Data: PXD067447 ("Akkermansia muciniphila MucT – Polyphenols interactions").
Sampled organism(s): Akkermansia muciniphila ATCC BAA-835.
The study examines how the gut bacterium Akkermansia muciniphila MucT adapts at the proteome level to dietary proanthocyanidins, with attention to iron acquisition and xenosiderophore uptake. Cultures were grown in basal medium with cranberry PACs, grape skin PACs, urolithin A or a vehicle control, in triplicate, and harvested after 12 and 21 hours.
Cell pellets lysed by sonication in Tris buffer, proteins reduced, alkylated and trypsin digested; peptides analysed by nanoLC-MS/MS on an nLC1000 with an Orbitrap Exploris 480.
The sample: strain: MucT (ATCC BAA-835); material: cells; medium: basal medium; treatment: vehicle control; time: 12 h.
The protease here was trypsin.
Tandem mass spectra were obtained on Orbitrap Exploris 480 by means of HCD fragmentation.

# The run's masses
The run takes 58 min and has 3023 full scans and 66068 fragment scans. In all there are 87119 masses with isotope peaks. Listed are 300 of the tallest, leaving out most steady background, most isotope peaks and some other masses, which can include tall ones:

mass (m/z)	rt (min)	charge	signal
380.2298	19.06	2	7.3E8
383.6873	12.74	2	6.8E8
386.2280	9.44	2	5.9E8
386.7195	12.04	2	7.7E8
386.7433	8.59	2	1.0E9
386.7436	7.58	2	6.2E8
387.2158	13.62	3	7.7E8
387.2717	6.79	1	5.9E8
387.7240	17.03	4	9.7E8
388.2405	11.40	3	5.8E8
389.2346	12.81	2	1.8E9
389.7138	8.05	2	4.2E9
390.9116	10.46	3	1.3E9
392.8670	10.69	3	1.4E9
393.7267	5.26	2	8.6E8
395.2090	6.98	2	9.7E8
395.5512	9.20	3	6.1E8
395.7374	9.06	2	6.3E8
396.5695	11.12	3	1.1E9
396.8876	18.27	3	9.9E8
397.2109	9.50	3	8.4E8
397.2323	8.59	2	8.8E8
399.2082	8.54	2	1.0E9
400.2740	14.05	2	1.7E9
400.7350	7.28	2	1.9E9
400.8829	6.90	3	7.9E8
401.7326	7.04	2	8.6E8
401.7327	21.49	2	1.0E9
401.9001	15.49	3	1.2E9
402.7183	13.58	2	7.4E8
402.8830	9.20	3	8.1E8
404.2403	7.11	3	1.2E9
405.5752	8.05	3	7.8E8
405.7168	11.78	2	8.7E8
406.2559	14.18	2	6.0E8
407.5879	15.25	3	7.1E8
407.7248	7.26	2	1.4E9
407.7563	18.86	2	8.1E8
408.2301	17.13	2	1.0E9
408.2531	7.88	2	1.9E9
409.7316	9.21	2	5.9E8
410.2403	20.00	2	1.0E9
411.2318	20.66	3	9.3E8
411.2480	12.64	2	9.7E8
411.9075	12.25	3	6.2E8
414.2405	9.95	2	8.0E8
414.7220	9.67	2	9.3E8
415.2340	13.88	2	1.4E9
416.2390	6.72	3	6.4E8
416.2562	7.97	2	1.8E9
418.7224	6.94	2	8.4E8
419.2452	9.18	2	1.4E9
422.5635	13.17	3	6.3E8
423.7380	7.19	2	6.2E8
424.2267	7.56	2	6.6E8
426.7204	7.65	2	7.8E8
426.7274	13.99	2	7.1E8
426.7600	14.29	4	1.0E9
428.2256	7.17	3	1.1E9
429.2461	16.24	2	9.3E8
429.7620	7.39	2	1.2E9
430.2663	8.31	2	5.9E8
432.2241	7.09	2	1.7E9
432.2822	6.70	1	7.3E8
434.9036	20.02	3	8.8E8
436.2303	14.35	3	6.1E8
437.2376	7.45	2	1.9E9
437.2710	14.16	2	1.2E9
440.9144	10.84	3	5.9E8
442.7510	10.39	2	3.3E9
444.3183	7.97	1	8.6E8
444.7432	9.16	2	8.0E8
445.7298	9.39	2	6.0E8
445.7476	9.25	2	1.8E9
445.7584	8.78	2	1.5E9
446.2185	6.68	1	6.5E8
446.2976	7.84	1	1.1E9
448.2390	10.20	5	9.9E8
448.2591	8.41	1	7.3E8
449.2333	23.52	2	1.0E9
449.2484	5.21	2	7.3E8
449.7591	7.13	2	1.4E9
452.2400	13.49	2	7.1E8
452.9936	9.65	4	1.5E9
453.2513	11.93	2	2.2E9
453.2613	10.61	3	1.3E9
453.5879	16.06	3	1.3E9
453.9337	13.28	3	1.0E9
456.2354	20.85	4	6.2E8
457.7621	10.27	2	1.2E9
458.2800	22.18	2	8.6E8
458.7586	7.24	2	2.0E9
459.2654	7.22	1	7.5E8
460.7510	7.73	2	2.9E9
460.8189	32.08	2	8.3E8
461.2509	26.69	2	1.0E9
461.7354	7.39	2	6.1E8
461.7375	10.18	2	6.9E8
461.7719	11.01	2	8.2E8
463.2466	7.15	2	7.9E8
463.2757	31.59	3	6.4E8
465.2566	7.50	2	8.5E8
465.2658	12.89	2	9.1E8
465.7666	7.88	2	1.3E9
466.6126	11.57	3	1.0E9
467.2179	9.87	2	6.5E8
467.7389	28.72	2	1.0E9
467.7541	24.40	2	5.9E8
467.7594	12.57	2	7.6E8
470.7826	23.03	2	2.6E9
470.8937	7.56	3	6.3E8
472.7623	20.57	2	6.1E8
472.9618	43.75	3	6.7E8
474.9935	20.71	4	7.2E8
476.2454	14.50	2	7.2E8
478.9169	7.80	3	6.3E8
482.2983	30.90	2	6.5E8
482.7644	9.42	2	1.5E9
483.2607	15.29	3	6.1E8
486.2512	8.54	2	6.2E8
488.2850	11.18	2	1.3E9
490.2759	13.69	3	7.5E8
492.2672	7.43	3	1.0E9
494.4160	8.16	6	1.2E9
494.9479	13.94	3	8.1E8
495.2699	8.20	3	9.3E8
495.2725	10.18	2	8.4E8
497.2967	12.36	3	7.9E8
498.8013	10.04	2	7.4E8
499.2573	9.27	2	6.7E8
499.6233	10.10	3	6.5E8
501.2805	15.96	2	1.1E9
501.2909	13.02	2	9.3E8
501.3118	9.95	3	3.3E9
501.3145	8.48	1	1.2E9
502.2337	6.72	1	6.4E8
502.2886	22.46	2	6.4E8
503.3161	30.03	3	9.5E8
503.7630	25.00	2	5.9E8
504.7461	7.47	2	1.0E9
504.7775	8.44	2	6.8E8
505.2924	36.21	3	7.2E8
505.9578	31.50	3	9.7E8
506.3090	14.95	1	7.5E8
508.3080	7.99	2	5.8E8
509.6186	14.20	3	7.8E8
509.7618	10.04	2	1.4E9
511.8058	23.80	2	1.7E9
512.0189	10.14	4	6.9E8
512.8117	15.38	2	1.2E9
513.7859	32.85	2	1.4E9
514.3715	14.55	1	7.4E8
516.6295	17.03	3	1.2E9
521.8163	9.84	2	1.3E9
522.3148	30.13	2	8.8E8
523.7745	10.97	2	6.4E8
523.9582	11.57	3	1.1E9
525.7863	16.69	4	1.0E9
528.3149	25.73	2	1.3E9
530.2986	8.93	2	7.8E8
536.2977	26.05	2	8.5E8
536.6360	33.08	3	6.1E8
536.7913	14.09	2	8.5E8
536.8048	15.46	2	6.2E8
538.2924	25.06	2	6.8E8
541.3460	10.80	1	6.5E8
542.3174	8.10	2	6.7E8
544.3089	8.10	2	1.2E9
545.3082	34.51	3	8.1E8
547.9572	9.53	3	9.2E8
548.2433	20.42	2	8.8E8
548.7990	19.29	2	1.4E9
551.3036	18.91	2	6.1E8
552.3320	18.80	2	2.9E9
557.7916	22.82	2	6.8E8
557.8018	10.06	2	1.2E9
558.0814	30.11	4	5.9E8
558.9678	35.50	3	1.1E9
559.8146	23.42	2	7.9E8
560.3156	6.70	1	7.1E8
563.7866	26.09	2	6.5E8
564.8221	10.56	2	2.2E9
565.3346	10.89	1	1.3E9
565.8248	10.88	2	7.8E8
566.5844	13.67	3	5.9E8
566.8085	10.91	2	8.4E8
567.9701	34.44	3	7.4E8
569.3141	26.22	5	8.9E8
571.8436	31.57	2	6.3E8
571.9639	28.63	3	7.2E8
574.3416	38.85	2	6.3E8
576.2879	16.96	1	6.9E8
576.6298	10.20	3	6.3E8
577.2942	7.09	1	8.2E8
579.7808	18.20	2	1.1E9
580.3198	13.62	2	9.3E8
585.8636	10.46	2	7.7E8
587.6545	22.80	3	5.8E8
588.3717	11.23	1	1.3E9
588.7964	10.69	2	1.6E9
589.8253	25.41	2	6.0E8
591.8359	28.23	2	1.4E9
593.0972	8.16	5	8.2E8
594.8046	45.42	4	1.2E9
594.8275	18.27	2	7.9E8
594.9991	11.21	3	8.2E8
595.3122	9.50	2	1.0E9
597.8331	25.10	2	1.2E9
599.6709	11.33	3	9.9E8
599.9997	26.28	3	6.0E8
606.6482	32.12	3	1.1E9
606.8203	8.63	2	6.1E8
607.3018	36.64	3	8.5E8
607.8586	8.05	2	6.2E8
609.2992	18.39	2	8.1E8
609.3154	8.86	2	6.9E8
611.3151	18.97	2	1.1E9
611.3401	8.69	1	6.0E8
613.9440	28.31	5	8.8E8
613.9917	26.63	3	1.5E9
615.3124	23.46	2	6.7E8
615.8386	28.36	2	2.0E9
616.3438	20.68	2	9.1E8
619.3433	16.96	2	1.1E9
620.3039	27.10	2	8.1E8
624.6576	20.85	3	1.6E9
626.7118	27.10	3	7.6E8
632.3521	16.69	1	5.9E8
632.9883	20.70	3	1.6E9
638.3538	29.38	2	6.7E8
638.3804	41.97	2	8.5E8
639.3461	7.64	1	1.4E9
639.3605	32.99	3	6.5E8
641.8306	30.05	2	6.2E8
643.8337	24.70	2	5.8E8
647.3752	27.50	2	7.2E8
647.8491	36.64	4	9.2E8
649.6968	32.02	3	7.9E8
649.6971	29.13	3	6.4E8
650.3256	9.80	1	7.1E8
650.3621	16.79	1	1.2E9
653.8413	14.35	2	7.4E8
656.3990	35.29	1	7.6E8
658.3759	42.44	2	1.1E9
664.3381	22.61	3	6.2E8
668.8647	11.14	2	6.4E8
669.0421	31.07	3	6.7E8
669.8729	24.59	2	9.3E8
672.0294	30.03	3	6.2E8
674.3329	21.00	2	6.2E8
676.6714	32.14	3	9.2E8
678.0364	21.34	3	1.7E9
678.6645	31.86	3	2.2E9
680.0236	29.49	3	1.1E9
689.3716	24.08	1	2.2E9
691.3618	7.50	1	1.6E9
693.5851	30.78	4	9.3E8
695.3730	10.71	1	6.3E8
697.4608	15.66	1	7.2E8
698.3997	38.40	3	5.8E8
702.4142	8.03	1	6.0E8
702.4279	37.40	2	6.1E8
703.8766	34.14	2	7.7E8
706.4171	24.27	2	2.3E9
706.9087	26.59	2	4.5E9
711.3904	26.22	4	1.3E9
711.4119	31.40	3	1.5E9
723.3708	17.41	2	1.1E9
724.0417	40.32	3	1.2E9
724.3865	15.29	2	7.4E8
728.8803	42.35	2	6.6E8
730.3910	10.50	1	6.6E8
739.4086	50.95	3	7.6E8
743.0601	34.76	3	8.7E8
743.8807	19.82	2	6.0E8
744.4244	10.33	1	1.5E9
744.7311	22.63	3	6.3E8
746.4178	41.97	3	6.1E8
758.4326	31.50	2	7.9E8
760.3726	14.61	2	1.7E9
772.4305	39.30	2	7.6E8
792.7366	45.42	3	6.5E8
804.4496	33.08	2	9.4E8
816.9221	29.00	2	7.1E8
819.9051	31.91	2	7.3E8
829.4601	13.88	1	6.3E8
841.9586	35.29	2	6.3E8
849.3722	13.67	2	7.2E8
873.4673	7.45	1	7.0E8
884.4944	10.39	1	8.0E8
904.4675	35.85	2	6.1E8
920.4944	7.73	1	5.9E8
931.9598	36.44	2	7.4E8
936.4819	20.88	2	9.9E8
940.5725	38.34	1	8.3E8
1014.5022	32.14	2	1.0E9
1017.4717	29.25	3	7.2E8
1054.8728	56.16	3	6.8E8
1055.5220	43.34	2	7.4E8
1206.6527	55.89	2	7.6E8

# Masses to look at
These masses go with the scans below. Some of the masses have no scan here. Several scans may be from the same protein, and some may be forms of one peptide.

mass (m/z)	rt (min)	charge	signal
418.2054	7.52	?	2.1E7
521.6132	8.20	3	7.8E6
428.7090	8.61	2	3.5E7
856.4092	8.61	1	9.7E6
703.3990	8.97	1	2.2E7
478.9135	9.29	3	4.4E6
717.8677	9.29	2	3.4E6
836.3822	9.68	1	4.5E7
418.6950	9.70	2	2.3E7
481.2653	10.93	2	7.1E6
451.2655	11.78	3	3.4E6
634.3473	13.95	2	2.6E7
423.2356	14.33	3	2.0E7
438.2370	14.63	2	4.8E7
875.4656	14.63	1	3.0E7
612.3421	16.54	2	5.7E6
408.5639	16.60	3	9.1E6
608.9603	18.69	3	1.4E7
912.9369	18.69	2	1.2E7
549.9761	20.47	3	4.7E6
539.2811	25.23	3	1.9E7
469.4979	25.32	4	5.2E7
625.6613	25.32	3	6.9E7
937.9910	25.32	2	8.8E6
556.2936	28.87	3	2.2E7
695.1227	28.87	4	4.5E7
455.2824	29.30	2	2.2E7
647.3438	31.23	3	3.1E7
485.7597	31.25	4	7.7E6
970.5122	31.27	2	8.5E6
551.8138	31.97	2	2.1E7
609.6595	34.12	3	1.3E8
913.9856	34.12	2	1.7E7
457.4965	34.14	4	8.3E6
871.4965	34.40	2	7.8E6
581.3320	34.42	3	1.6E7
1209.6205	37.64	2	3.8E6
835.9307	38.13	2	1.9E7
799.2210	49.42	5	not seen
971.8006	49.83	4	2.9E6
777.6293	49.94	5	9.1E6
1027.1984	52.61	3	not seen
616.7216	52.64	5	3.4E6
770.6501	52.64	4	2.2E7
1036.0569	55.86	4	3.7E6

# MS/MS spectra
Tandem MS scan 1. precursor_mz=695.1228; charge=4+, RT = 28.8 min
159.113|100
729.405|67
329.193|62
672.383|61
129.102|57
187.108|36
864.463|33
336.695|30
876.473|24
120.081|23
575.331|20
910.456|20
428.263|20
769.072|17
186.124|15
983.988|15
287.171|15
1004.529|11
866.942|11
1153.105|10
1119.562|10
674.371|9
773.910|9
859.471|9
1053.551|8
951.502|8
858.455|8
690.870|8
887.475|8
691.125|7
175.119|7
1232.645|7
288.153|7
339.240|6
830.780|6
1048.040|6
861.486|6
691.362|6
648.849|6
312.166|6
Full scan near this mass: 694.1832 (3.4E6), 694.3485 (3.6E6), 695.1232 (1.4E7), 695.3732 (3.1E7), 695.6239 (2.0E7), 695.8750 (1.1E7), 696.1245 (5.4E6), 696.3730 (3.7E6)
Best match: SVTGKPIKFSGEGEKLDQFGPFVPGR
P(correct): 0.99
Fragment assignments: {"175.119": "y1", "329.193": "y3", "428.263": "y4", "575.331": "y5", "672.383": "y6", "336.695": "y6²⁺", "729.405": "y7", "876.473": "y8", "1004.529": "y9", "1119.562": "y10", "1232.645": "y11", "773.910": "y14²⁺", "866.942": "y16²⁺", "910.456": "y17²⁺", "983.988": "y18²⁺", "1048.040": "y19²⁺", "1153.105": "y21²⁺", "769.072": "y21³⁺", "830.780": "y23³⁺", "864.463": "y24³⁺", "187.108": "b2", "288.153": "b3", "887.475": "b17²⁺", "951.502": "b18²⁺", "1053.551": "b20²⁺", "312.166": "y3-NH3", "159.113": "a2", "690.870": "prec-NH3⁴⁺", "186.124": "internal GK", "287.171": "internal TGK", "339.240": "internal KPI", "120.081": "F immonium", "691.125": "prec-NH3⁴⁺ isotope"}

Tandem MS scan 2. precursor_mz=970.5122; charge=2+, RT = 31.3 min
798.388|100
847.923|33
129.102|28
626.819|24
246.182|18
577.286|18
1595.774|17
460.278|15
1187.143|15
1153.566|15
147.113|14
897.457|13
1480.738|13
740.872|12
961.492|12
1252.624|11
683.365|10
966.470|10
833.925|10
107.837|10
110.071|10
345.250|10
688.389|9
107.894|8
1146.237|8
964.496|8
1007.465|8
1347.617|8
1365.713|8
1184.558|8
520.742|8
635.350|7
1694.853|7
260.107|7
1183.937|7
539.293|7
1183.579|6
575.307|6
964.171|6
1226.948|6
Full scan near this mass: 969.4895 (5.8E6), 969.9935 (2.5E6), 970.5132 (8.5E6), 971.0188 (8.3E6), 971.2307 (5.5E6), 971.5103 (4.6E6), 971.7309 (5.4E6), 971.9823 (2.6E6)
Best match: MQLGHDRMAIVLDDVVK
P(correct): 0.99
Fragment assignments: {"147.113": "y1", "246.182": "y2", "345.250": "y3", "460.278": "y4", "575.307": "y5", "688.389": "y6", "260.107": "b2", "520.742": "b9²⁺", "1153.566": "b10", "577.286": "b10²⁺", "1252.624": "b11", "626.819": "b11²⁺", "1365.713": "b12", "683.365": "b12²⁺", "1480.738": "b13", "740.872": "b13²⁺", "1595.774": "b14", "798.388": "b14²⁺", "1694.853": "b15", "847.923": "b15²⁺", "897.457": "b16²⁺", "129.102": "y1-H2O", "110.071": "H immonium"}

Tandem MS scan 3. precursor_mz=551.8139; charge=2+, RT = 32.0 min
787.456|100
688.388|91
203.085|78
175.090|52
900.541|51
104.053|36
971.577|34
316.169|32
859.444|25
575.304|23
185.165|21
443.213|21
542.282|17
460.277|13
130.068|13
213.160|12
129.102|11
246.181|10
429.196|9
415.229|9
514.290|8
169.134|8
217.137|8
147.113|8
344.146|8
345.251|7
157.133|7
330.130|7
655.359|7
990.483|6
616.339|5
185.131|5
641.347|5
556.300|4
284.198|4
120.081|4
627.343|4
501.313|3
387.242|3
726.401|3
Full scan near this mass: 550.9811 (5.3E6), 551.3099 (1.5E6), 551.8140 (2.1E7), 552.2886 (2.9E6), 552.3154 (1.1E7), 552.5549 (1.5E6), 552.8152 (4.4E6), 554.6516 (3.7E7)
Compared with scan 2, this peptide measures about 837.40 Da lighter. Recurring here: scan 2's y1, y2, y3, y4, y5 and y6. Shifted by that mass: that scan's b10 to 316.169 (b3 here).
Best match: MAIVLDDVVK
P(correct): 0.99
Fragment assignments: {"147.113": "y1", "246.181": "y2", "345.251": "y3", "460.277": "y4", "575.304": "y5", "688.388": "y6", "787.456": "y7", "900.541": "y8", "971.577": "y9", "203.085": "b2", "316.169": "b3", "129.102": "y1-H2O", "175.090": "a2", "185.165": "internal IV-CO", "213.160": "internal IV", "284.198": "internal AIV", "330.130": "internal DDV", "344.146": "internal LDD", "429.196": "internal DDVV", "443.213": "internal VLDD", "104.053": "M immonium"}
Another precursor seems to contribute: LMGWDVQVR, 2+, precursor 552.29. Ions: y4 501.313, y5 616.339, y7 859.444, y8 990.483

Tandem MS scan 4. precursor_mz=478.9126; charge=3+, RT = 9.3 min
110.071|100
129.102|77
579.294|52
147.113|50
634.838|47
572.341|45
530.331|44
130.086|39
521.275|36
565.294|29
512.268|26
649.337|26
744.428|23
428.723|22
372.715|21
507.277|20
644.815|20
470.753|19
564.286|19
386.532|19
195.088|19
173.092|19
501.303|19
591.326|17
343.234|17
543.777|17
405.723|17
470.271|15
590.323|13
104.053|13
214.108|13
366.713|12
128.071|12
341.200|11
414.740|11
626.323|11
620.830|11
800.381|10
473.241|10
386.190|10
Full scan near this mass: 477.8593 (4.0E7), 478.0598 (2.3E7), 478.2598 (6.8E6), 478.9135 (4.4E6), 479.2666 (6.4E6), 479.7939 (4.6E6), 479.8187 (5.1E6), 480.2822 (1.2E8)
Best match: HGLHEEVRQAMK
P(correct): 0.99
Fragment assignments: {"147.113": "y1", "366.713": "y6²⁺", "564.286": "y9²⁺", "620.830": "y10²⁺", "649.337": "y11²⁺", "195.088": "b2", "543.777": "b9²⁺", "579.294": "b10²⁺", "644.815": "b11²⁺", "129.102": "y1-H2O", "130.086": "y1-NH3", "473.241": "prec-NH3³⁺", "104.053": "M immonium", "110.071": "H immonium"}

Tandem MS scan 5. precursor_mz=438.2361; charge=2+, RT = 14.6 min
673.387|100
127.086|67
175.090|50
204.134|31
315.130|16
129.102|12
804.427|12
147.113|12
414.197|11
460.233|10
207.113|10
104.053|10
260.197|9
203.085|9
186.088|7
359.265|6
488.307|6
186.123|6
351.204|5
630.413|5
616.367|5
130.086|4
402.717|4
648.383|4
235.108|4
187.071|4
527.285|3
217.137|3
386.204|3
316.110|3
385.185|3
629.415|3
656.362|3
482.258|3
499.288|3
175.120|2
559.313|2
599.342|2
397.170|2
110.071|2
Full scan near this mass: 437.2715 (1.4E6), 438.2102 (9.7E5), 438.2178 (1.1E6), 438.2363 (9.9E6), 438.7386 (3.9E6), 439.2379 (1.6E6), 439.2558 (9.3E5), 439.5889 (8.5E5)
Best match: AMGQEVLK
P(correct): 0.99
Fragment assignments: {"147.113": "y1", "260.197": "y2", "359.265": "y3", "488.307": "y4", "616.367": "y5", "673.387": "y6", "804.427": "y7", "402.717": "y7²⁺", "203.085": "b2", "129.102": "y1-H2O", "130.086": "y1-NH3", "599.342": "y5-NH3", "656.362": "y6-NH3", "175.090": "a2", "186.088": "internal GQ", "315.130": "internal GQE", "414.197": "internal GQEV", "104.053": "M immonium"}

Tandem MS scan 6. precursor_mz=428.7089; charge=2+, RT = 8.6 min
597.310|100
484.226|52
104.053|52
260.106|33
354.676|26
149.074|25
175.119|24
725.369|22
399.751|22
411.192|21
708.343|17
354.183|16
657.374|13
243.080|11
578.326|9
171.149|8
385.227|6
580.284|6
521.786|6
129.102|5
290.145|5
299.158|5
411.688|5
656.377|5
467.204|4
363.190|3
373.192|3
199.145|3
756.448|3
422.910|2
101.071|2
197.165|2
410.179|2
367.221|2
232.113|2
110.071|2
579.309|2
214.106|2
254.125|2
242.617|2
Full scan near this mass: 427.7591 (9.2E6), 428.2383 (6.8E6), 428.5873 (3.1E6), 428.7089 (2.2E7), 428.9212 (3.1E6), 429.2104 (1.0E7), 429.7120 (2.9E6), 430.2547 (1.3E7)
Best match: MQLGHDR
P(correct): 0.99
Fragment assignments: {"175.119": "y1", "290.145": "y2", "484.226": "y4", "242.617": "y4²⁺", "597.310": "y5", "299.158": "y5²⁺", "725.369": "y6", "363.190": "y6²⁺", "260.106": "b2", "373.192": "b3", "410.179": "y3-NH3", "467.204": "y4-NH3", "580.284": "y5-NH3", "708.343": "y6-NH3", "354.183": "y6-H2O²⁺", "354.676": "y6-NH3²⁺", "243.080": "b2-NH3", "232.113": "a2", "101.071": "Q immonium", "104.053": "M immonium", "110.071": "H immonium"}

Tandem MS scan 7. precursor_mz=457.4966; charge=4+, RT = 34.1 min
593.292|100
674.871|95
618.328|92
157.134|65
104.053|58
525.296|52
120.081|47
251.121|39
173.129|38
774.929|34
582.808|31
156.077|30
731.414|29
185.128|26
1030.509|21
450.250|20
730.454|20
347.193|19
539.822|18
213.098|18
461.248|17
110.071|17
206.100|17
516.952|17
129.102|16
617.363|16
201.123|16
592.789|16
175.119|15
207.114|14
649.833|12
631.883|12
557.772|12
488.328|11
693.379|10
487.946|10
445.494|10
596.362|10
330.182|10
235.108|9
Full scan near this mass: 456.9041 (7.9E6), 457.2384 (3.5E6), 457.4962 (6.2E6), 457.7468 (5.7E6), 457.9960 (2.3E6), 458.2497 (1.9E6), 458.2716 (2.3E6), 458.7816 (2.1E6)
Best match: MFSLLADKLDNTFRR
P(correct): 0.99
Fragment assignments: {"175.119": "y1", "693.379": "y5", "347.193": "y5²⁺", "461.248": "y7²⁺", "525.296": "y8²⁺", "582.808": "y9²⁺", "618.328": "y10²⁺", "674.871": "y11²⁺", "450.250": "y11³⁺", "731.414": "y12²⁺", "487.946": "y12³⁺", "774.929": "y13²⁺", "516.952": "y13³⁺", "251.121": "a2", "157.134": "internal LA-CO", "173.129": "internal SL-CO", "185.128": "internal LA", "201.123": "internal SL", "207.114": "internal FS-CO", "235.108": "internal FS", "104.053": "M immonium", "120.081": "F immonium"}

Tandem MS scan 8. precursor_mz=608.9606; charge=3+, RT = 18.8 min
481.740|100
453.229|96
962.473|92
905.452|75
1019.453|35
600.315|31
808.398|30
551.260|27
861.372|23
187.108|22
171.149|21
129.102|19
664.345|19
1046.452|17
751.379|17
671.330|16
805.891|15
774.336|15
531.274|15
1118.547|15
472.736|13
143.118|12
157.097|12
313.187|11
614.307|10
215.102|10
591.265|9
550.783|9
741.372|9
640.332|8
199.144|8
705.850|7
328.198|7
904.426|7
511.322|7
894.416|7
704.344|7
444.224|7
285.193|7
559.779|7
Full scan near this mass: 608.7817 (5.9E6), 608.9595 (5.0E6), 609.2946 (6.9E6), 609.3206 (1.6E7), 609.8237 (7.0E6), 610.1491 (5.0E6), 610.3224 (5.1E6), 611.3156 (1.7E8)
Best match: DVEAMGSKIDSASQATSK
P(correct): 0.90
Fragment assignments: {"894.416": "y9", "640.332": "y13²⁺", "705.850": "y14²⁺", "741.372": "y15²⁺", "805.891": "y16²⁺", "215.102": "b2", "129.102": "y1-H2O", "559.779": "y11-NH3²⁺", "187.108": "a2"}
Another precursor seems to contribute: VVDAEIVDDDK, 2+, precursor 609.30. Ions: b2 199.144, y5 591.265, y6 704.344, y8 904.426, y9 1019.453

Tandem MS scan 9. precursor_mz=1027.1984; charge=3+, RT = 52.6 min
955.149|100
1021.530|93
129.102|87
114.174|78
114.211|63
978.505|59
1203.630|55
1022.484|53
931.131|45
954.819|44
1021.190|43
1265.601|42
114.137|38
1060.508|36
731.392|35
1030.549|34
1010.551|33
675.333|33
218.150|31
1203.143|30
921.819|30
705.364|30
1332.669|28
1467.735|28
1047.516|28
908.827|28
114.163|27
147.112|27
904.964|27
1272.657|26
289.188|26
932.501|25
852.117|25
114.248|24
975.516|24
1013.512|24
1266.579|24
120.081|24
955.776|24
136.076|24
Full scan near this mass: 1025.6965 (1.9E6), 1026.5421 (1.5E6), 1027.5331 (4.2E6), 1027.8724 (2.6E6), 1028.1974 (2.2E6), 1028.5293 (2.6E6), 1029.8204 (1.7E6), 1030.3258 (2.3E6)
Best match: MADRILGMGDIVGLVEHAAARIDEEQAAK
P(correct): 0.90
Fragment assignments: {"147.112": "y1", "218.150": "y2", "289.188": "y3", "675.333": "y6", "705.364": "y13²⁺", "1010.551": "y19²⁺", "1060.508": "b10", "1272.657": "b12", "975.516": "b19²⁺", "1203.143": "b23²⁺", "129.102": "y1-H2O", "1021.190": "prec-H2O³⁺", "1021.530": "prec-NH3³⁺"}

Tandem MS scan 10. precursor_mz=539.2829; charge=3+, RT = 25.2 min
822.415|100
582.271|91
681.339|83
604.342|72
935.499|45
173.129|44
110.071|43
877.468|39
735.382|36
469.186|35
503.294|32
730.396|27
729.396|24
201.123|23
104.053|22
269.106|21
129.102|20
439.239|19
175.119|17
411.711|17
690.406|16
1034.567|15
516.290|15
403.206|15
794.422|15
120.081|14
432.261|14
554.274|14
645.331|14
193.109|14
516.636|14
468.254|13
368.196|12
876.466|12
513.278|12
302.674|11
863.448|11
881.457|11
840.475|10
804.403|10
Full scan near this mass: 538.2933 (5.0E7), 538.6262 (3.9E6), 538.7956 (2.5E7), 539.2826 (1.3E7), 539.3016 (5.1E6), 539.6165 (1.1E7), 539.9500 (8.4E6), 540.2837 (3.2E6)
Best match: HMEAIVLSMTAKER
P(correct): 0.99
Fragment assignments: {"175.119": "y1", "432.261": "y3", "503.294": "y4", "604.342": "y5", "302.674": "y5²⁺", "735.382": "y6", "368.196": "y6²⁺", "822.415": "y7", "411.711": "y7²⁺", "935.499": "y8", "468.254": "y8²⁺", "1034.567": "y9", "269.106": "b2", "469.186": "b4", "582.271": "b5", "681.339": "b6", "794.422": "b7", "881.457": "b8", "804.403": "y7-H2O", "863.448": "b8-H2O", "554.274": "a5", "173.129": "internal LS-CO", "201.123": "internal LS", "104.053": "M immonium", "110.071": "H immonium"}

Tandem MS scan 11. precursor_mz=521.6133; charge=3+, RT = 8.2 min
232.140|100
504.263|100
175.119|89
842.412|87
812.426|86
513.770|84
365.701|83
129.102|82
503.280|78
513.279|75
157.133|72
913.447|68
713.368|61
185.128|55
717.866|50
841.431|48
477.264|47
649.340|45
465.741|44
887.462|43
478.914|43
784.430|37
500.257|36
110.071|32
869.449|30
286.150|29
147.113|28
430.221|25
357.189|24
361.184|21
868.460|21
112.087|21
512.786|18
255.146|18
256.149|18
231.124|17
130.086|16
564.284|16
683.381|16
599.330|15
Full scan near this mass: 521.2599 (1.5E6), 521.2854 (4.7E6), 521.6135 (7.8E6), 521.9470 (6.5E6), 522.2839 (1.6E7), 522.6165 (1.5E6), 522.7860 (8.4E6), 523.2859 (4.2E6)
Relative to scan 4, the neutral mass is about 128.10 Da heavier. Recurring here: that scan's y1, y9²⁺ and y11²⁺.
Best match: KHGLHEEVRQAMK
P(correct): 0.90
Fragment assignments: {"147.113": "y1", "564.284": "y9²⁺", "649.340": "y11²⁺", "717.866": "y12²⁺", "478.914": "y12³⁺", "465.741": "b8²⁺", "129.102": "y1-H2O", "130.086": "y1-NH3", "913.447": "b8-NH3", "110.071": "H immonium", "112.087": "R-NH3 immonium"}

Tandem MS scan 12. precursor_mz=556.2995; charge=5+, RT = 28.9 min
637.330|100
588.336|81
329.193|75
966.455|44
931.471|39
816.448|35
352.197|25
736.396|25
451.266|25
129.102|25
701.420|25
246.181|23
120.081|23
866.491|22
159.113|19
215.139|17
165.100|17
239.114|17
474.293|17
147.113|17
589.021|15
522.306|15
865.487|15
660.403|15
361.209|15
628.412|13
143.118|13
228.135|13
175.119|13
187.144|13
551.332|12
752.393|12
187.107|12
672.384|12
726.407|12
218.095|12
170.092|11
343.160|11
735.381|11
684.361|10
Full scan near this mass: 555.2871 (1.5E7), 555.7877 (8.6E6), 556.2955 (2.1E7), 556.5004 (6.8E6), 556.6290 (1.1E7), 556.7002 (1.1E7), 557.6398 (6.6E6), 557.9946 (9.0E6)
Same neutral mass as scan 1, in a different charge state and at about the same time. The peaks in common include scan 1's b2, y1, y3 and y6.
Best match: SVTGKPIKFSGEGEKLDQFGPFVPGR
P(correct): 0.60
Close rivals: something else (prob. 0.40)
Fragment assignments: {"175.119": "y1", "329.193": "y3", "165.100": "y3²⁺", "672.384": "y6", "187.107": "b2", "228.135": "b5-H2O²⁺", "159.113": "a2", "120.081": "F immonium"}
Another precursor seems to contribute: THLVADVDDINIDVK, 3+, precursor 556.30. Ions: y1 147.113, b2 239.114, y2 246.181, b3 352.197, y3 361.209, b4 451.266, y4 474.293, b5 522.306, y5 588.336, b6 637.330, y6 701.420, b7 736.396, y7 816.448, y8 931.471, b9 966.455

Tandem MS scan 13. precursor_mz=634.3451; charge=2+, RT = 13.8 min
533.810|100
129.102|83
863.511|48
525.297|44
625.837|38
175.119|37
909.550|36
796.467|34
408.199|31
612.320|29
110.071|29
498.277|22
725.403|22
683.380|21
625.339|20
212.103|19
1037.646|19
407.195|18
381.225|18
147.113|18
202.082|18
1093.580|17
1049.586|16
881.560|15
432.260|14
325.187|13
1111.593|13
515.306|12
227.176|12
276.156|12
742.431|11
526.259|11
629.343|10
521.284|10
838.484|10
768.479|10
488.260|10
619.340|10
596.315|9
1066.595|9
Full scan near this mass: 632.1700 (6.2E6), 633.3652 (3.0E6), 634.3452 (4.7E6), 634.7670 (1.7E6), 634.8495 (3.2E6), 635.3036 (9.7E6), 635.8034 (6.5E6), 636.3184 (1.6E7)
Best match: SNPNLLNPSRR
P(correct): 0.99
Fragment assignments: {"175.119": "y1", "515.306": "y4", "629.343": "y5", "742.431": "y6", "1066.595": "y9", "533.810": "y9²⁺", "202.082": "b2", "526.259": "b5", "1093.580": "b10", "498.277": "y4-NH3", "612.320": "y5-NH3", "725.403": "y6-NH3", "838.484": "y7-NH3", "1049.586": "y9-NH3", "525.297": "y9-NH3²⁺", "625.339": "prec-H2O²⁺", "625.837": "prec-NH3²⁺", "212.103": "internal NP", "227.176": "internal LL", "325.187": "internal PNL"}

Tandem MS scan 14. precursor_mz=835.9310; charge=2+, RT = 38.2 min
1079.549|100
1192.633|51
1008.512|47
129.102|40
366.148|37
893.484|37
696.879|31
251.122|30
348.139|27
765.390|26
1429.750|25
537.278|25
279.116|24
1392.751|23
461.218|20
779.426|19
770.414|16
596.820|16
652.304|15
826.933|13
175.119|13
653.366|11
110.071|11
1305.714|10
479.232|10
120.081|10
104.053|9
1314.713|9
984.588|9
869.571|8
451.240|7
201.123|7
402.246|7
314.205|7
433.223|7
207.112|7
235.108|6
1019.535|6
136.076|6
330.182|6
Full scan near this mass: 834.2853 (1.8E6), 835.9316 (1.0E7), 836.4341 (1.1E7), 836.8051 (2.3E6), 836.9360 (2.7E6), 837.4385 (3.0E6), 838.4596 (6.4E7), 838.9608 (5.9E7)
Against scan 7, the neutral mass is about 156.11 Da lighter. The peaks in common include scan 7's y1. Moved by the same mass, divided by the ion's charge: that scan's y5 to 537.278 (y4 here), y11²⁺ to 596.820 (y10²⁺ here), y12²⁺ to 653.366 (y11²⁺ here), y13²⁺ to 696.879 (y12²⁺ here).
Best match: MFSLLADKLDNTFR
P(correct): 0.99
Fragment assignments: {"175.119": "y1", "537.278": "y4", "652.304": "y5", "765.390": "y6", "893.484": "y7", "1008.512": "y8", "1079.549": "y9", "1192.633": "y10", "596.820": "y10²⁺", "1305.714": "y11", "653.366": "y11²⁺", "1392.751": "y12", "696.879": "y12²⁺", "770.414": "y13²⁺", "279.116": "b2", "366.148": "b3", "479.232": "b4", "348.139": "b3-H2O", "461.218": "b4-H2O", "251.122": "a2", "451.240": "a4", "826.933": "prec-H2O²⁺", "201.123": "internal SL", "207.112": "internal FS-CO", "235.108": "internal FS", "314.205": "internal SLL", "104.053": "M immonium", "120.081": "F immonium"}

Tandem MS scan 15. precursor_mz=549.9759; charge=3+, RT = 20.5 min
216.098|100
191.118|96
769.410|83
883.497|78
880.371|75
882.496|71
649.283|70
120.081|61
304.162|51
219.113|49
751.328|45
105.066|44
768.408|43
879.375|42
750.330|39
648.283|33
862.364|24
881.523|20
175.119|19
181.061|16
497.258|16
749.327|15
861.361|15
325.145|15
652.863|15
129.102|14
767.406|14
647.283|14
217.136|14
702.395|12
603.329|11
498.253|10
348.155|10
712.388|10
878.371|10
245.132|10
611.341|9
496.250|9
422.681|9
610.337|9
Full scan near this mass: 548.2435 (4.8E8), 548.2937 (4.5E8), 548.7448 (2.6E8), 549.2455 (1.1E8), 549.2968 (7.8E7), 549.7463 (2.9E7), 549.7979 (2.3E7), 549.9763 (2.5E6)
Best match: IMVVGLNGAGKTTTSAK
P(correct): 0.60
Close rivals: something else (prob. 0.40)
Fragment assignments: {"603.329": "y13²⁺", "652.863": "y14²⁺", "702.395": "y15²⁺", "245.132": "b2", "129.102": "y1-H2O", "767.406": "b8-NH3", "217.136": "a2"}

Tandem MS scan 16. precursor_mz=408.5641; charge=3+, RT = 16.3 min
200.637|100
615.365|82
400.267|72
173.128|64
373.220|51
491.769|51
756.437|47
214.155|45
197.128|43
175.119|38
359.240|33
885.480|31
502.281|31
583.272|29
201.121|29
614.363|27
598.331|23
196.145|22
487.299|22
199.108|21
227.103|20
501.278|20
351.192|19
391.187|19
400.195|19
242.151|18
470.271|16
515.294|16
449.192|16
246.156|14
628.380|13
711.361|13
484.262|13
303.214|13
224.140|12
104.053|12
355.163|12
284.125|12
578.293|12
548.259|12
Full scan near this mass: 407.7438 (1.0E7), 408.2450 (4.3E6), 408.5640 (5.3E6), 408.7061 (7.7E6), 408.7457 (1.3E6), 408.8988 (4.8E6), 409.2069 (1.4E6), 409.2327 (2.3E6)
Best match: QLPEGALDPKR
P(correct): 0.99
Fragment assignments: {"175.119": "y1", "303.214": "y2", "400.267": "y3", "200.637": "y3²⁺", "515.294": "y4", "628.380": "y5", "756.437": "y7", "885.480": "y8", "491.769": "y9²⁺", "242.151": "b2", "224.140": "b2-H2O", "578.293": "b6-H2O", "214.155": "a2", "199.108": "internal PE-CO", "227.103": "internal PE", "284.125": "internal PEG", "355.163": "internal PEGA", "583.272": "internal PEGALD"}

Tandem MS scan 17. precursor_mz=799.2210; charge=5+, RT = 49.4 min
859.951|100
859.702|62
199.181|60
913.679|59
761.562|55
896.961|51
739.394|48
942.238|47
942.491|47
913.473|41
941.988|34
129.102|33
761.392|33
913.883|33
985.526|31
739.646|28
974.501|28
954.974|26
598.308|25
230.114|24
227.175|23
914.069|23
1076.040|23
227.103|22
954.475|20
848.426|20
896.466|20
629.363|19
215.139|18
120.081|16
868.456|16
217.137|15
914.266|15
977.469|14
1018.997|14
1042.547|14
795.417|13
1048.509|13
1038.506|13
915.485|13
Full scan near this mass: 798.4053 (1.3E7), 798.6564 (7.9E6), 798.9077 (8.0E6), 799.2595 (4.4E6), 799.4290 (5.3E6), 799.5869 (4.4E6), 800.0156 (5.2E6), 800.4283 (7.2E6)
Best match: unassigned

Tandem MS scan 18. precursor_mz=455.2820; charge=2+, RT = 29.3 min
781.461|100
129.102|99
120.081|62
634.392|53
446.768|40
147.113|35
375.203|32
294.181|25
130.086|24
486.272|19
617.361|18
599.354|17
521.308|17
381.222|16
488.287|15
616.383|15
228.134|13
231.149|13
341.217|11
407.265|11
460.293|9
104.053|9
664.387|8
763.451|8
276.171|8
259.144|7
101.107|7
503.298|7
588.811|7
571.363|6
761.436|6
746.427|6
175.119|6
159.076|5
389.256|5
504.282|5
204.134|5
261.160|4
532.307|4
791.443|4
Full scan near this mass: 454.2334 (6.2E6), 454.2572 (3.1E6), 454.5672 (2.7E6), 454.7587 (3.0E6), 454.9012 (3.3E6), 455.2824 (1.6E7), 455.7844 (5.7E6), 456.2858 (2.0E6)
Best match: KFLNLFK
P(correct): 0.99
Fragment assignments: {"147.113": "y1", "294.181": "y2", "407.265": "y3", "521.308": "y4", "261.160": "y4²⁺", "634.392": "y5", "781.461": "y6", "276.171": "b2", "389.256": "b3", "503.298": "b4", "616.383": "b5", "763.451": "b6", "129.102": "y1-H2O", "130.086": "y1-NH3", "504.282": "y4-NH3", "617.361": "y5-NH3", "259.144": "b2-NH3", "486.272": "b4-NH3", "599.354": "b5-NH3", "746.427": "b6-NH3", "101.107": "a1", "446.768": "prec-NH3²⁺", "228.134": "internal LN", "341.217": "internal LNL", "375.203": "internal FLN", "488.287": "internal FLNL", "120.081": "F immonium"}

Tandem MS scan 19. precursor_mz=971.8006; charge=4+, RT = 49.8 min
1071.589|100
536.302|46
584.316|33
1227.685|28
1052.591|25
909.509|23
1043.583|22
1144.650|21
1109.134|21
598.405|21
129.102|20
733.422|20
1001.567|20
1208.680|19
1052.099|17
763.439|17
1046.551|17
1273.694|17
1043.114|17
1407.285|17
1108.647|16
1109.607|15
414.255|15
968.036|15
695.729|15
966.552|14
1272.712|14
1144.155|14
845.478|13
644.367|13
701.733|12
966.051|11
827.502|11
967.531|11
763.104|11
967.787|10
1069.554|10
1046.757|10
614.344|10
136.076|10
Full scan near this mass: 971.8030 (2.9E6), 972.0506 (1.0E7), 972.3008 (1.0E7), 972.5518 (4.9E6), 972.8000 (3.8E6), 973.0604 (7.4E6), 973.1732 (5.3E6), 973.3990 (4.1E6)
Best match: RPLLVACDLVRPAAVDQLATLAEQIGVPVYKPAPGSR
P(correct): 0.90
Fragment assignments: {"584.316": "y6", "1071.589": "y10", "536.302": "y10²⁺", "1227.685": "y12", "614.344": "y12²⁺", "845.478": "b16²⁺", "909.509": "b17²⁺", "966.051": "b18²⁺", "644.367": "b18³⁺", "1001.567": "b19²⁺", "1052.099": "b20²⁺", "701.733": "b20³⁺", "1108.647": "b21²⁺", "1144.155": "b22²⁺", "763.104": "b22³⁺", "1208.680": "b23²⁺", "1272.712": "b24²⁺", "1407.285": "b27²⁺", "1043.583": "b20-NH3²⁺", "967.531": "prec-NH3⁴⁺", "136.076": "Y immonium", "763.439": "b22³⁺ isotope", "966.552": "b18²⁺ isotope", "967.787": "prec-NH3⁴⁺ isotope", "968.036": "prec-NH3⁴⁺ 2nd isotope", "1144.650": "b22²⁺ isotope"}

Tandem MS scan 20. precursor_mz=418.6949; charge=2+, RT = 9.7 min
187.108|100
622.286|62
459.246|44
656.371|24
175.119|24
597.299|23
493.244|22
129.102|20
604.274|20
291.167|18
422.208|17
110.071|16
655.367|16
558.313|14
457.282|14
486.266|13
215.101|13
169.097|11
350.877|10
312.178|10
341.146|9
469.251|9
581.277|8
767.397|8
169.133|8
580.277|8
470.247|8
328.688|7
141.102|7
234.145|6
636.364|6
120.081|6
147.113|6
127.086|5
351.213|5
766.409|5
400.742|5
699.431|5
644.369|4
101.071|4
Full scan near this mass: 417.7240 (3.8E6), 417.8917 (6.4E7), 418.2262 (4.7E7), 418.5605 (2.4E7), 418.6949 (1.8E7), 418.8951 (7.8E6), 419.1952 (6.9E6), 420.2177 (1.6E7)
Best match: DVEAMGSK
P(correct): 0.99
Fragment assignments: {"147.113": "y1", "234.145": "y2", "291.167": "y3", "422.208": "y4", "493.244": "y5", "622.286": "y6", "215.101": "b2", "129.102": "y1-H2O", "604.274": "y6-H2O", "187.108": "a2"}
Another precursor seems to contribute: KPAGDQPVFHR, 3+, precursor 417.89. Ions: y1 175.119, y2 312.178, y3 459.246, y4 558.313, b6 597.299, y5 655.367

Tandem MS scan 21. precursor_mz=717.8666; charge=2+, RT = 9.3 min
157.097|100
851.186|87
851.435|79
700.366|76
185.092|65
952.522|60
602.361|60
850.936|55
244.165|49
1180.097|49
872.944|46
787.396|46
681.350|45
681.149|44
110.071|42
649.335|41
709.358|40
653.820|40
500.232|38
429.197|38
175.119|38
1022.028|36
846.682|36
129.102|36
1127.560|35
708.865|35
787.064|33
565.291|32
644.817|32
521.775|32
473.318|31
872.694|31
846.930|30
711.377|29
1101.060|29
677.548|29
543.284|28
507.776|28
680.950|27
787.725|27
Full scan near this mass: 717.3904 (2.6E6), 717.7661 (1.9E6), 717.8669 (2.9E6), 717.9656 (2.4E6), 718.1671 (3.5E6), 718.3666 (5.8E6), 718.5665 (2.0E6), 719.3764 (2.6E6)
Best match: HGLHEEVRQAMK
P(correct): 0.90
Fragment assignments: {"1127.560": "y9", "649.335": "y11²⁺", "644.817": "b11²⁺", "129.102": "y1-H2O", "708.865": "prec-H2O²⁺", "709.358": "prec-NH3²⁺", "110.071": "H immonium"}

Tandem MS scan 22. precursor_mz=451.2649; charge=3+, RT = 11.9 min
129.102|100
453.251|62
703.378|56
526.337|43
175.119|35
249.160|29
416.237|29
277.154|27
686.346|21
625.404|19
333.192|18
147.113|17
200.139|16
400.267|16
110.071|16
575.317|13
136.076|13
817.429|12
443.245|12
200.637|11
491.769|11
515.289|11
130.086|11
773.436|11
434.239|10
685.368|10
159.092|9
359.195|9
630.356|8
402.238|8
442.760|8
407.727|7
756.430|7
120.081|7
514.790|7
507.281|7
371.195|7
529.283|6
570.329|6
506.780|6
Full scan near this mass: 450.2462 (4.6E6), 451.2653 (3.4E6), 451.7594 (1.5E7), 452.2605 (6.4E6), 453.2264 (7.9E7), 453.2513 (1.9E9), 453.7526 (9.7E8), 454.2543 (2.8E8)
Against scan 16, this peptide measures about 128.10 Da heavier. Recurring here: scan 16's y1, y3, y3²⁺, y4, y7 and y9²⁺.
Best match: KQLPEGALDPKR
P(correct): 0.90
Fragment assignments: {"175.119": "y1", "400.267": "y3", "200.637": "y3²⁺", "515.289": "y4", "756.430": "y7", "443.245": "y8²⁺", "491.769": "y9²⁺", "434.239": "y8-H2O²⁺", "120.081": "b2-H2O²⁺"}

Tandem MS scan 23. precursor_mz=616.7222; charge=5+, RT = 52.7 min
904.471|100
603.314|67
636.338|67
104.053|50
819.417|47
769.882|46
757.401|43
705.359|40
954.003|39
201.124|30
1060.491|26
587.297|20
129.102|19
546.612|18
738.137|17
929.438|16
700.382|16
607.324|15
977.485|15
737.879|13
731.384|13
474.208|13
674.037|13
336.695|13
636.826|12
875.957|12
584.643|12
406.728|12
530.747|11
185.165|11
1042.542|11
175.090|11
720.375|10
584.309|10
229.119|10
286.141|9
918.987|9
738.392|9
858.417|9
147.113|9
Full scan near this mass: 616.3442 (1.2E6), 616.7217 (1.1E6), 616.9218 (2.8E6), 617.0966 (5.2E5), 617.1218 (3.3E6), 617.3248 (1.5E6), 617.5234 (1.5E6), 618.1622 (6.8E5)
Same neutral mass as scan 9, at another charge and at about the same time. The peaks in common include scan 9's b10, y1 and y13²⁺.
Best match: MADRILGMGDIVGLVEHAAARIDEEQAAK
P(correct): 0.99
Fragment assignments: {"147.113": "y1", "705.359": "y13²⁺", "769.882": "y14²⁺", "819.417": "y15²⁺", "546.612": "y15³⁺", "875.957": "y16²⁺", "584.309": "y16³⁺", "954.003": "y18²⁺", "636.338": "y18³⁺", "674.037": "y19³⁺", "731.384": "y21³⁺", "474.208": "b4", "587.297": "b5", "700.382": "b6", "757.401": "b7", "1060.491": "b10", "530.747": "b10²⁺", "636.826": "b12²⁺", "904.471": "b17²⁺", "603.314": "b17³⁺", "129.102": "y1-H2O", "201.124": "y2-NH3", "175.090": "a2", "229.119": "internal DI", "286.141": "internal GDI", "104.053": "M immonium", "584.643": "y16³⁺ isotope"}

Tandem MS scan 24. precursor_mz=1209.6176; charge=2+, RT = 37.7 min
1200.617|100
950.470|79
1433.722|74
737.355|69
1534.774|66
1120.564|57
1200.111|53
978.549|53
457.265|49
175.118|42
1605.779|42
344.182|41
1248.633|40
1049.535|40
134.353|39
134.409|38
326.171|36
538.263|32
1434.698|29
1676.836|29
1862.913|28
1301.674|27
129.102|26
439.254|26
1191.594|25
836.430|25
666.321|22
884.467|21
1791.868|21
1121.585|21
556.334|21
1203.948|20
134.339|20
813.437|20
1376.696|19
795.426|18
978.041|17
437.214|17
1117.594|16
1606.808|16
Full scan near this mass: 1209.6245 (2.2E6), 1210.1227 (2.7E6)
Best match: ETLLVADAATGQQAVNVAQTFDR
P(correct): 0.99
Fragment assignments: {"175.118": "y1", "437.214": "y3", "538.263": "y4", "666.321": "y5", "737.355": "y6", "836.430": "y7", "950.470": "y8", "1049.535": "y9", "1120.564": "y10", "1248.633": "y11", "1376.696": "y12", "1433.722": "y13", "1534.774": "y14", "1605.779": "y15", "1676.836": "y16", "1791.868": "y17", "1862.913": "y18", "344.182": "b3", "457.265": "b4", "556.334": "b5", "813.437": "b8", "884.467": "b9", "326.171": "b3-H2O", "439.254": "b4-H2O", "795.426": "b8-H2O", "1200.617": "prec-H2O²⁺"}

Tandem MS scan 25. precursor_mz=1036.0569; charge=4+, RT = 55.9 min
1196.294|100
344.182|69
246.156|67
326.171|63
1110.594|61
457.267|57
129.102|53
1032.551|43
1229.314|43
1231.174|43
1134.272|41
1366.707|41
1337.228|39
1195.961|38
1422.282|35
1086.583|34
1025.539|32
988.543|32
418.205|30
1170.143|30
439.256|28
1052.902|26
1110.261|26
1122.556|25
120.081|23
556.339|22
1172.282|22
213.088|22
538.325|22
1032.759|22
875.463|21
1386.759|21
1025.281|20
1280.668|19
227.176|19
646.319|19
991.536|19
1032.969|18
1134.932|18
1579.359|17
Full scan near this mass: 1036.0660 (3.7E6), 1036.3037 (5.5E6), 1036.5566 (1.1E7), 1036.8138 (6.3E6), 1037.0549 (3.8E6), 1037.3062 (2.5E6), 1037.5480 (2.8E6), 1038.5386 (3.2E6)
Relative to scan 24, the neutral mass is about 1722.98 Da heavier. Recurring here: that scan's b3, b4 and b5.
Best match: ETLLVADAATGQQAVNVAQTFDRAVNVTGIVLTKLDGDAR
P(correct): 0.90
Fragment assignments: {"246.156": "y2", "418.205": "y4", "646.319": "y6", "875.463": "y8", "988.543": "y9", "1337.228": "y25²⁺", "1386.759": "y26²⁺", "1422.282": "y27²⁺", "1052.902": "y30³⁺", "1086.583": "y31³⁺", "1110.261": "y32³⁺", "1172.282": "y34³⁺", "1195.961": "y35³⁺", "344.182": "b3", "457.267": "b4", "556.339": "b5", "213.088": "b2-H2O", "326.171": "b3-H2O", "439.256": "b4-H2O", "538.325": "b5-H2O", "1280.668": "b13-H2O", "227.176": "internal LL", "120.081": "F immonium", "1110.594": "y32³⁺ isotope", "1196.294": "y35³⁺ isotope"}

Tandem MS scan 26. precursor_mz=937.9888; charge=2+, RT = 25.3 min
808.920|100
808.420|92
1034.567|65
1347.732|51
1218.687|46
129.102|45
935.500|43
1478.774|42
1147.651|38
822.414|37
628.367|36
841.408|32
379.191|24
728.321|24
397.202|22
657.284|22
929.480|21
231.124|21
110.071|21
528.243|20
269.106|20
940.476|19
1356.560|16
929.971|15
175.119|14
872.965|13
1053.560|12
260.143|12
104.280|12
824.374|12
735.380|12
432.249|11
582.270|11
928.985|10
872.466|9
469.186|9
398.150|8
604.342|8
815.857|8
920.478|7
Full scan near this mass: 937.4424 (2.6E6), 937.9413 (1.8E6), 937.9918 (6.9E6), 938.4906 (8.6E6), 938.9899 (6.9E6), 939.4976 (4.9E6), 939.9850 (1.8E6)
Compared with scan 10, this peptide measures about 259.14 Da heavier. The peaks in common include that scan's y1, y5, y6, y7, y8 and y9. Shifted by that mass: that scan's b2 to 528.243 (b4 here), b4 to 728.321 (b6 here), b5 to 841.408 (b7 here), b6 to 940.476 (b8 here), b7 to 1053.560 (b9 here).
Best match: MKHMEAIVLSMTAKER
P(correct): 0.99
Fragment assignments: {"175.119": "y1", "604.342": "y5", "735.380": "y6", "822.414": "y7", "935.500": "y8", "1034.567": "y9", "1147.651": "y10", "1218.687": "y11", "1347.732": "y12", "1478.774": "y13", "808.420": "y14²⁺", "872.466": "y15²⁺", "260.143": "b2", "397.202": "b3", "528.243": "b4", "657.284": "b5", "728.321": "b6", "841.408": "b7", "940.476": "b8", "1053.560": "b9", "379.191": "b3-H2O", "824.374": "b7-NH3", "928.985": "prec-H2O²⁺", "929.480": "prec-NH3²⁺", "269.106": "internal HM", "398.150": "internal HME", "469.186": "internal HMEA", "110.071": "H immonium", "808.920": "y14²⁺ isotope", "872.965": "y15²⁺ isotope"}

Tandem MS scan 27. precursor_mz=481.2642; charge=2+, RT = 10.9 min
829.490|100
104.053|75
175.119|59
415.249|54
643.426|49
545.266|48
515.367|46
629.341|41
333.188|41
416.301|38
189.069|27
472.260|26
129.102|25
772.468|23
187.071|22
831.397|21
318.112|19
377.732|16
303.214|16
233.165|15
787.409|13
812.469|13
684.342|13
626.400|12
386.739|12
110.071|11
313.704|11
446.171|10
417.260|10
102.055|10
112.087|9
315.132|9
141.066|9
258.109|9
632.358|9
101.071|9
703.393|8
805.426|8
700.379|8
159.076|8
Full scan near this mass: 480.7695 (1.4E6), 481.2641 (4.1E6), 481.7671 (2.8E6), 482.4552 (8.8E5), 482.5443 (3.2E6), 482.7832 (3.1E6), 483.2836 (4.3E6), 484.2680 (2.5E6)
Best match: IFRPDASR
P(correct): 0.95
Fragment assignments: {"175.119": "y1", "333.188": "y3", "545.266": "y5", "417.260": "b3", "629.341": "b5", "700.379": "b6", "787.409": "b7", "684.342": "y6-NH3", "233.165": "a2", "472.260": "prec-H2O²⁺", "112.087": "R-NH3 immonium"}
Another precursor seems to contribute: MGEQVLKR, 2+, precursor 480.77. Ions: b2 189.069, y2 303.214, b3 318.112, y3 416.301, b4 446.171, y4 515.367, y5 643.426, y6 772.468, y7 829.490

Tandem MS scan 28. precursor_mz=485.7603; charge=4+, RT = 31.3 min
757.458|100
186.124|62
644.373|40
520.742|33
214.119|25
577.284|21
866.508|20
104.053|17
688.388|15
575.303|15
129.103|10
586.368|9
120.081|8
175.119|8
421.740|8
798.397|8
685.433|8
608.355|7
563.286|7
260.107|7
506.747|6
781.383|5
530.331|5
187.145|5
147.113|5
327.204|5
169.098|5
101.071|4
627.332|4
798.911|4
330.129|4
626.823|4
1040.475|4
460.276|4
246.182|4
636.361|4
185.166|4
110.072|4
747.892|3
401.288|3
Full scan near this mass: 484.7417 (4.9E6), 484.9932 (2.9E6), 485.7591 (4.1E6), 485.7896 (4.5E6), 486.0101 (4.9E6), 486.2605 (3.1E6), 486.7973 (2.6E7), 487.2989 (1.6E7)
The same neutral mass as scan 2, in a different charge state and at about the same time. Shared peaks include that scan's b10²⁺, b11²⁺, b14²⁺, y1, y2, y4, y5 and y6.
Best match: MQLGHDRMAIVLDDVVK
P(correct): 0.99
Fragment assignments: {"147.113": "y1", "246.182": "y2", "460.276": "y4", "575.303": "y5", "688.388": "y6", "260.107": "b2", "1040.475": "b9", "520.742": "b9²⁺", "577.284": "b10²⁺", "626.823": "b11²⁺", "798.397": "b14²⁺", "129.103": "y1-H2O", "330.129": "internal DDV", "101.071": "Q immonium", "104.053": "M immonium", "110.072": "H immonium"}

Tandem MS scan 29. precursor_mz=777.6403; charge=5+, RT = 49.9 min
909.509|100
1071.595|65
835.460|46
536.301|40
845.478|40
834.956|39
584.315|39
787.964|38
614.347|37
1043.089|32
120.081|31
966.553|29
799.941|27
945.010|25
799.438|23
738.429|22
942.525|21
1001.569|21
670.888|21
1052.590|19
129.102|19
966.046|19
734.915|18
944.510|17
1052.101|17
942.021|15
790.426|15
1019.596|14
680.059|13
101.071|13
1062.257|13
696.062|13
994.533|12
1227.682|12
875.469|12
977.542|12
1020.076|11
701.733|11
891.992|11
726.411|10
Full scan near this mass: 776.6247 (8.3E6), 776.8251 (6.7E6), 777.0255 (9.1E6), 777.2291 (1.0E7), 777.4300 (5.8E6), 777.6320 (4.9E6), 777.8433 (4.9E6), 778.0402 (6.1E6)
The same neutral mass as scan 19, in a different charge state and at about the same time. Recurring here: scan 19's b18²⁺, b19²⁺, b20³⁺, y6, y10, y10²⁺, y12 and y12²⁺.
Best match: RPLLVACDLVRPAAVDQLATLAEQIGVPVYKPAPGSR
P(correct): 0.90
Fragment assignments: {"584.315": "y6", "875.469": "y8", "1071.595": "y10", "536.301": "y10²⁺", "1227.682": "y12", "614.347": "y12²⁺", "670.888": "y13²⁺", "734.915": "y14²⁺", "799.438": "y15²⁺", "834.956": "y16²⁺", "942.021": "y18²⁺", "977.542": "y19²⁺", "738.429": "b14²⁺", "787.964": "b15²⁺", "845.478": "b16²⁺", "909.509": "b17²⁺", "966.046": "b18²⁺", "1001.569": "b19²⁺", "701.733": "b20³⁺", "726.411": "y14-NH3²⁺", "790.426": "y15-H2O²⁺", "1043.089": "b20-H2O²⁺", "101.071": "Q immonium", "799.941": "y15²⁺ isotope", "835.460": "y16²⁺ isotope", "942.525": "y18²⁺ isotope", "966.553": "b18²⁺ isotope"}

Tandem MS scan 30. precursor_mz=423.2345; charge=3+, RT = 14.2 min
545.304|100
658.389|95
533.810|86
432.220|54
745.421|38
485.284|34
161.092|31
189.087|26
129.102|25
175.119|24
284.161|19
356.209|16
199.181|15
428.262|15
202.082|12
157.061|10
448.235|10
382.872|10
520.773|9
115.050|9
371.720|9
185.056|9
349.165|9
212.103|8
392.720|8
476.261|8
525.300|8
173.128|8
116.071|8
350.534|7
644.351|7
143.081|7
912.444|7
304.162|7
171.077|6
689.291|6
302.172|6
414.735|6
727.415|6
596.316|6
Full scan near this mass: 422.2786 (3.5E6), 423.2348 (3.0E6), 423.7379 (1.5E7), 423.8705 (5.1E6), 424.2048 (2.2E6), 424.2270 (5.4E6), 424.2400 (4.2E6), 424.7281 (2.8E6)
Same neutral mass as scan 13, in a different charge state and at about the same time. Shared peaks include scan 13's b2, y1 and y9²⁺.
Best match: SNPNLLNPSRR
P(correct): 0.99
Fragment assignments: {"175.119": "y1", "371.720": "y6²⁺", "428.262": "y7²⁺", "485.284": "y8²⁺", "533.810": "y9²⁺", "356.209": "y9³⁺", "202.082": "b2", "525.300": "y9-NH3²⁺", "185.056": "b2-NH3"}

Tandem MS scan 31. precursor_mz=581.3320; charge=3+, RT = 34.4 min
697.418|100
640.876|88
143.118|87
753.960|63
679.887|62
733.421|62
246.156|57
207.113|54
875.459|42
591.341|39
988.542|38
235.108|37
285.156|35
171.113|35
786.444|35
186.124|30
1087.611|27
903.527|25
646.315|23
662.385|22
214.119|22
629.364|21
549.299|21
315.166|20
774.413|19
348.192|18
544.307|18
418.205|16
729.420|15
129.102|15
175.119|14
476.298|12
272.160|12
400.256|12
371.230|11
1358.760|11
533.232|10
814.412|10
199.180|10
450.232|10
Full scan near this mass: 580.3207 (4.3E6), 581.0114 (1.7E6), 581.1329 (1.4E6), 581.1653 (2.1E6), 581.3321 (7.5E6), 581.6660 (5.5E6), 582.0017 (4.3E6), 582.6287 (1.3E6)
Relative to scan 25, the neutral mass is about 2399.22 Da lighter. Recurring here: that scan's y2, y4, y6, y8 and y9.
Best match: AVNVTGIVLTKLDGDAR
P(correct): 0.99
Fragment assignments: {"175.119": "y1", "246.156": "y2", "418.205": "y4", "533.232": "y5", "646.315": "y6", "774.413": "y7", "875.459": "y8", "988.542": "y9", "1087.611": "y10", "544.307": "y10²⁺", "629.364": "y12²⁺", "1358.760": "y13", "679.887": "y13²⁺", "729.420": "y14²⁺", "786.444": "y15²⁺", "171.113": "b2", "285.156": "b3", "143.118": "a2", "186.124": "internal VN-CO", "214.119": "internal VN", "272.160": "internal TGI", "315.166": "internal NVT", "371.230": "internal VTGI"}

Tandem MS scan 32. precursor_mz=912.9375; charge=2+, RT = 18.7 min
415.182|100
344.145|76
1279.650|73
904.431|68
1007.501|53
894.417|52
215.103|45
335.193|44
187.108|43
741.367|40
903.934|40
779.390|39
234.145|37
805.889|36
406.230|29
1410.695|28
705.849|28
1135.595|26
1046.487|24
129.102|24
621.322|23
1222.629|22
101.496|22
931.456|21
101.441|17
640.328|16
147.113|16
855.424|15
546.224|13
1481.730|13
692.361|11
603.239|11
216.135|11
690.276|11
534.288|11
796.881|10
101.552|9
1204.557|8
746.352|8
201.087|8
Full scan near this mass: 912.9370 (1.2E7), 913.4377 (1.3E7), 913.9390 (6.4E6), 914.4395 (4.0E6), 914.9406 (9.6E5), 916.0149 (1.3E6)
The same neutral mass as scan 8, at another charge and at about the same time. The peaks in common include that scan's b2, y9, y13²⁺, y14²⁺, y15²⁺ and y16²⁺.
Best match: DVEAMGSKIDSASQATSK
P(correct): 0.99
Fragment assignments: {"147.113": "y1", "234.145": "y2", "335.193": "y3", "406.230": "y4", "534.288": "y5", "621.322": "y6", "692.361": "y7", "779.390": "y8", "894.417": "y9", "1007.501": "y10", "1135.595": "y11", "1222.629": "y12", "1279.650": "y13", "640.328": "y13²⁺", "1410.695": "y14", "705.849": "y14²⁺", "1481.730": "y15", "741.367": "y15²⁺", "805.889": "y16²⁺", "855.424": "y17²⁺", "215.103": "b2", "344.145": "b3", "415.182": "b4", "546.224": "b5", "603.239": "b6", "690.276": "b7", "931.456": "b9", "1046.487": "b10", "1204.557": "b12", "129.102": "y1-H2O", "216.135": "y2-H2O", "796.881": "y16-H2O²⁺", "187.108": "a2", "903.934": "prec-H2O²⁺", "904.431": "prec-NH3²⁺", "201.087": "internal EA"}

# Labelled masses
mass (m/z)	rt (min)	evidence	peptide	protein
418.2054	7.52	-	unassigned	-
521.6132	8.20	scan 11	KHGLHEEVRQAMK	secD
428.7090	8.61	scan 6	MQLGHDR	secD
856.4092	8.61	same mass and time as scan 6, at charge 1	MQLGHDR	secD
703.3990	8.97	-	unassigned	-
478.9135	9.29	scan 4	HGLHEEVRQAMK	secD
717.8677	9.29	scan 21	HGLHEEVRQAMK	secD
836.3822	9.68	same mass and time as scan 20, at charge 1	DVEAMGSK	Entericidin EcnAB (B2UPD9)
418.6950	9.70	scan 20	DVEAMGSK	Entericidin EcnAB (B2UPD9)
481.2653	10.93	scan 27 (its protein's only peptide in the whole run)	IFRPDASR	Carbon starvation protein CstA (B2UQP8) (rests on one peptide)
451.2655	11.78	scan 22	KQLPEGALDPKR	ffh
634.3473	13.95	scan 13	SNPNLLNPSRR	ffh
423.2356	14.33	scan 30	SNPNLLNPSRR	ffh
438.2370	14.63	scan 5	AMGQEVLK	ffh
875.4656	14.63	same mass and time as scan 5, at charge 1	AMGQEVLK	ffh
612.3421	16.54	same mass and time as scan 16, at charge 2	QLPEGALDPKR	ffh
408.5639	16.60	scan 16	QLPEGALDPKR	ffh
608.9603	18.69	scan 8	DVEAMGSKIDSASQATSK	Entericidin EcnAB (B2UPD9)
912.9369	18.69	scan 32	DVEAMGSKIDSASQATSK	Entericidin EcnAB (B2UPD9)
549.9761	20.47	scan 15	IMVVGLNGAGKTTTSAK (uncertain)	ffh, if the peptide is right
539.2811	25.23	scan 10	HMEAIVLSMTAKER	ffh
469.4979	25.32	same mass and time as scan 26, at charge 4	MKHMEAIVLSMTAKER	ffh
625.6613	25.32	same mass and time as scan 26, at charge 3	MKHMEAIVLSMTAKER	ffh
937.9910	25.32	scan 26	MKHMEAIVLSMTAKER	ffh
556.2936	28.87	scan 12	SVTGKPIKFSGEGEKLDQFGPFVPGR (uncertain)	ffh, if the peptide is right
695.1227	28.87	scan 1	SVTGKPIKFSGEGEKLDQFGPFVPGR	ffh
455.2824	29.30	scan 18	KFLNLFK	secD
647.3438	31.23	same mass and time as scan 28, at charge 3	MQLGHDRMAIVLDDVVK	secD
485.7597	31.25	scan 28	MQLGHDRMAIVLDDVVK	secD
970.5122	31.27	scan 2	MQLGHDRMAIVLDDVVK	secD
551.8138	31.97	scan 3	MAIVLDDVVK	secD
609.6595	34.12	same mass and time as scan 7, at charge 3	MFSLLADKLDNTFRR	ffh
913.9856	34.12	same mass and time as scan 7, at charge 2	MFSLLADKLDNTFRR	ffh
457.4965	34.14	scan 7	MFSLLADKLDNTFRR	ffh
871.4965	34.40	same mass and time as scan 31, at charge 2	AVNVTGIVLTKLDGDAR	ffh
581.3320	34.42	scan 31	AVNVTGIVLTKLDGDAR	ffh
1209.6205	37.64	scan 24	ETLLVADAATGQQAVNVAQTFDR	ffh
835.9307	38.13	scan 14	MFSLLADKLDNTFR	ffh
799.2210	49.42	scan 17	unassigned	-
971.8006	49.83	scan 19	RPLLVACDLVRPAAVDQLATLAEQIGVPVYKPAPGSR	ffh
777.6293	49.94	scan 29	RPLLVACDLVRPAAVDQLATLAEQIGVPVYKPAPGSR	ffh
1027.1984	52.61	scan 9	MADRILGMGDIVGLVEHAAARIDEEQAAK	ffh
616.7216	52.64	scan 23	MADRILGMGDIVGLVEHAAARIDEEQAAK	ffh
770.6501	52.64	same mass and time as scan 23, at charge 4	MADRILGMGDIVGLVEHAAARIDEEQAAK	ffh
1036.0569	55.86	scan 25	ETLLVADAATGQQAVNVAQTFDRAVNVTGIVLTKLDGDAR	ffh

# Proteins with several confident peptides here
- Scans 1, 5, 7, 9, 10, 13, 14, 16, 19, 22, 23, 24, 25, 26, 29, 30 and 31: 14 peptides of Signal recognition particle protein (ffh, B2UPS9). These scans cover residues 1-15, 59-66, 128-164, 214-253, 262-316 and 359-397 of its 479 residues. Scans 12 and 15 may belong here too.
- Scans 2, 3, 4, 6, 11, 18, 21 and 28: 6 peptides of Multifunctional fusion protein (secD, B2UL50). These scans cover residues 243-259, 478-484 and 778-790 of its 793 residues.
- Scans 8, 20 and 32: 2 peptides of Entericidin EcnAB (Amuc_0579, B2UPD9). These scans cover residues 28-45 of its 48 residues.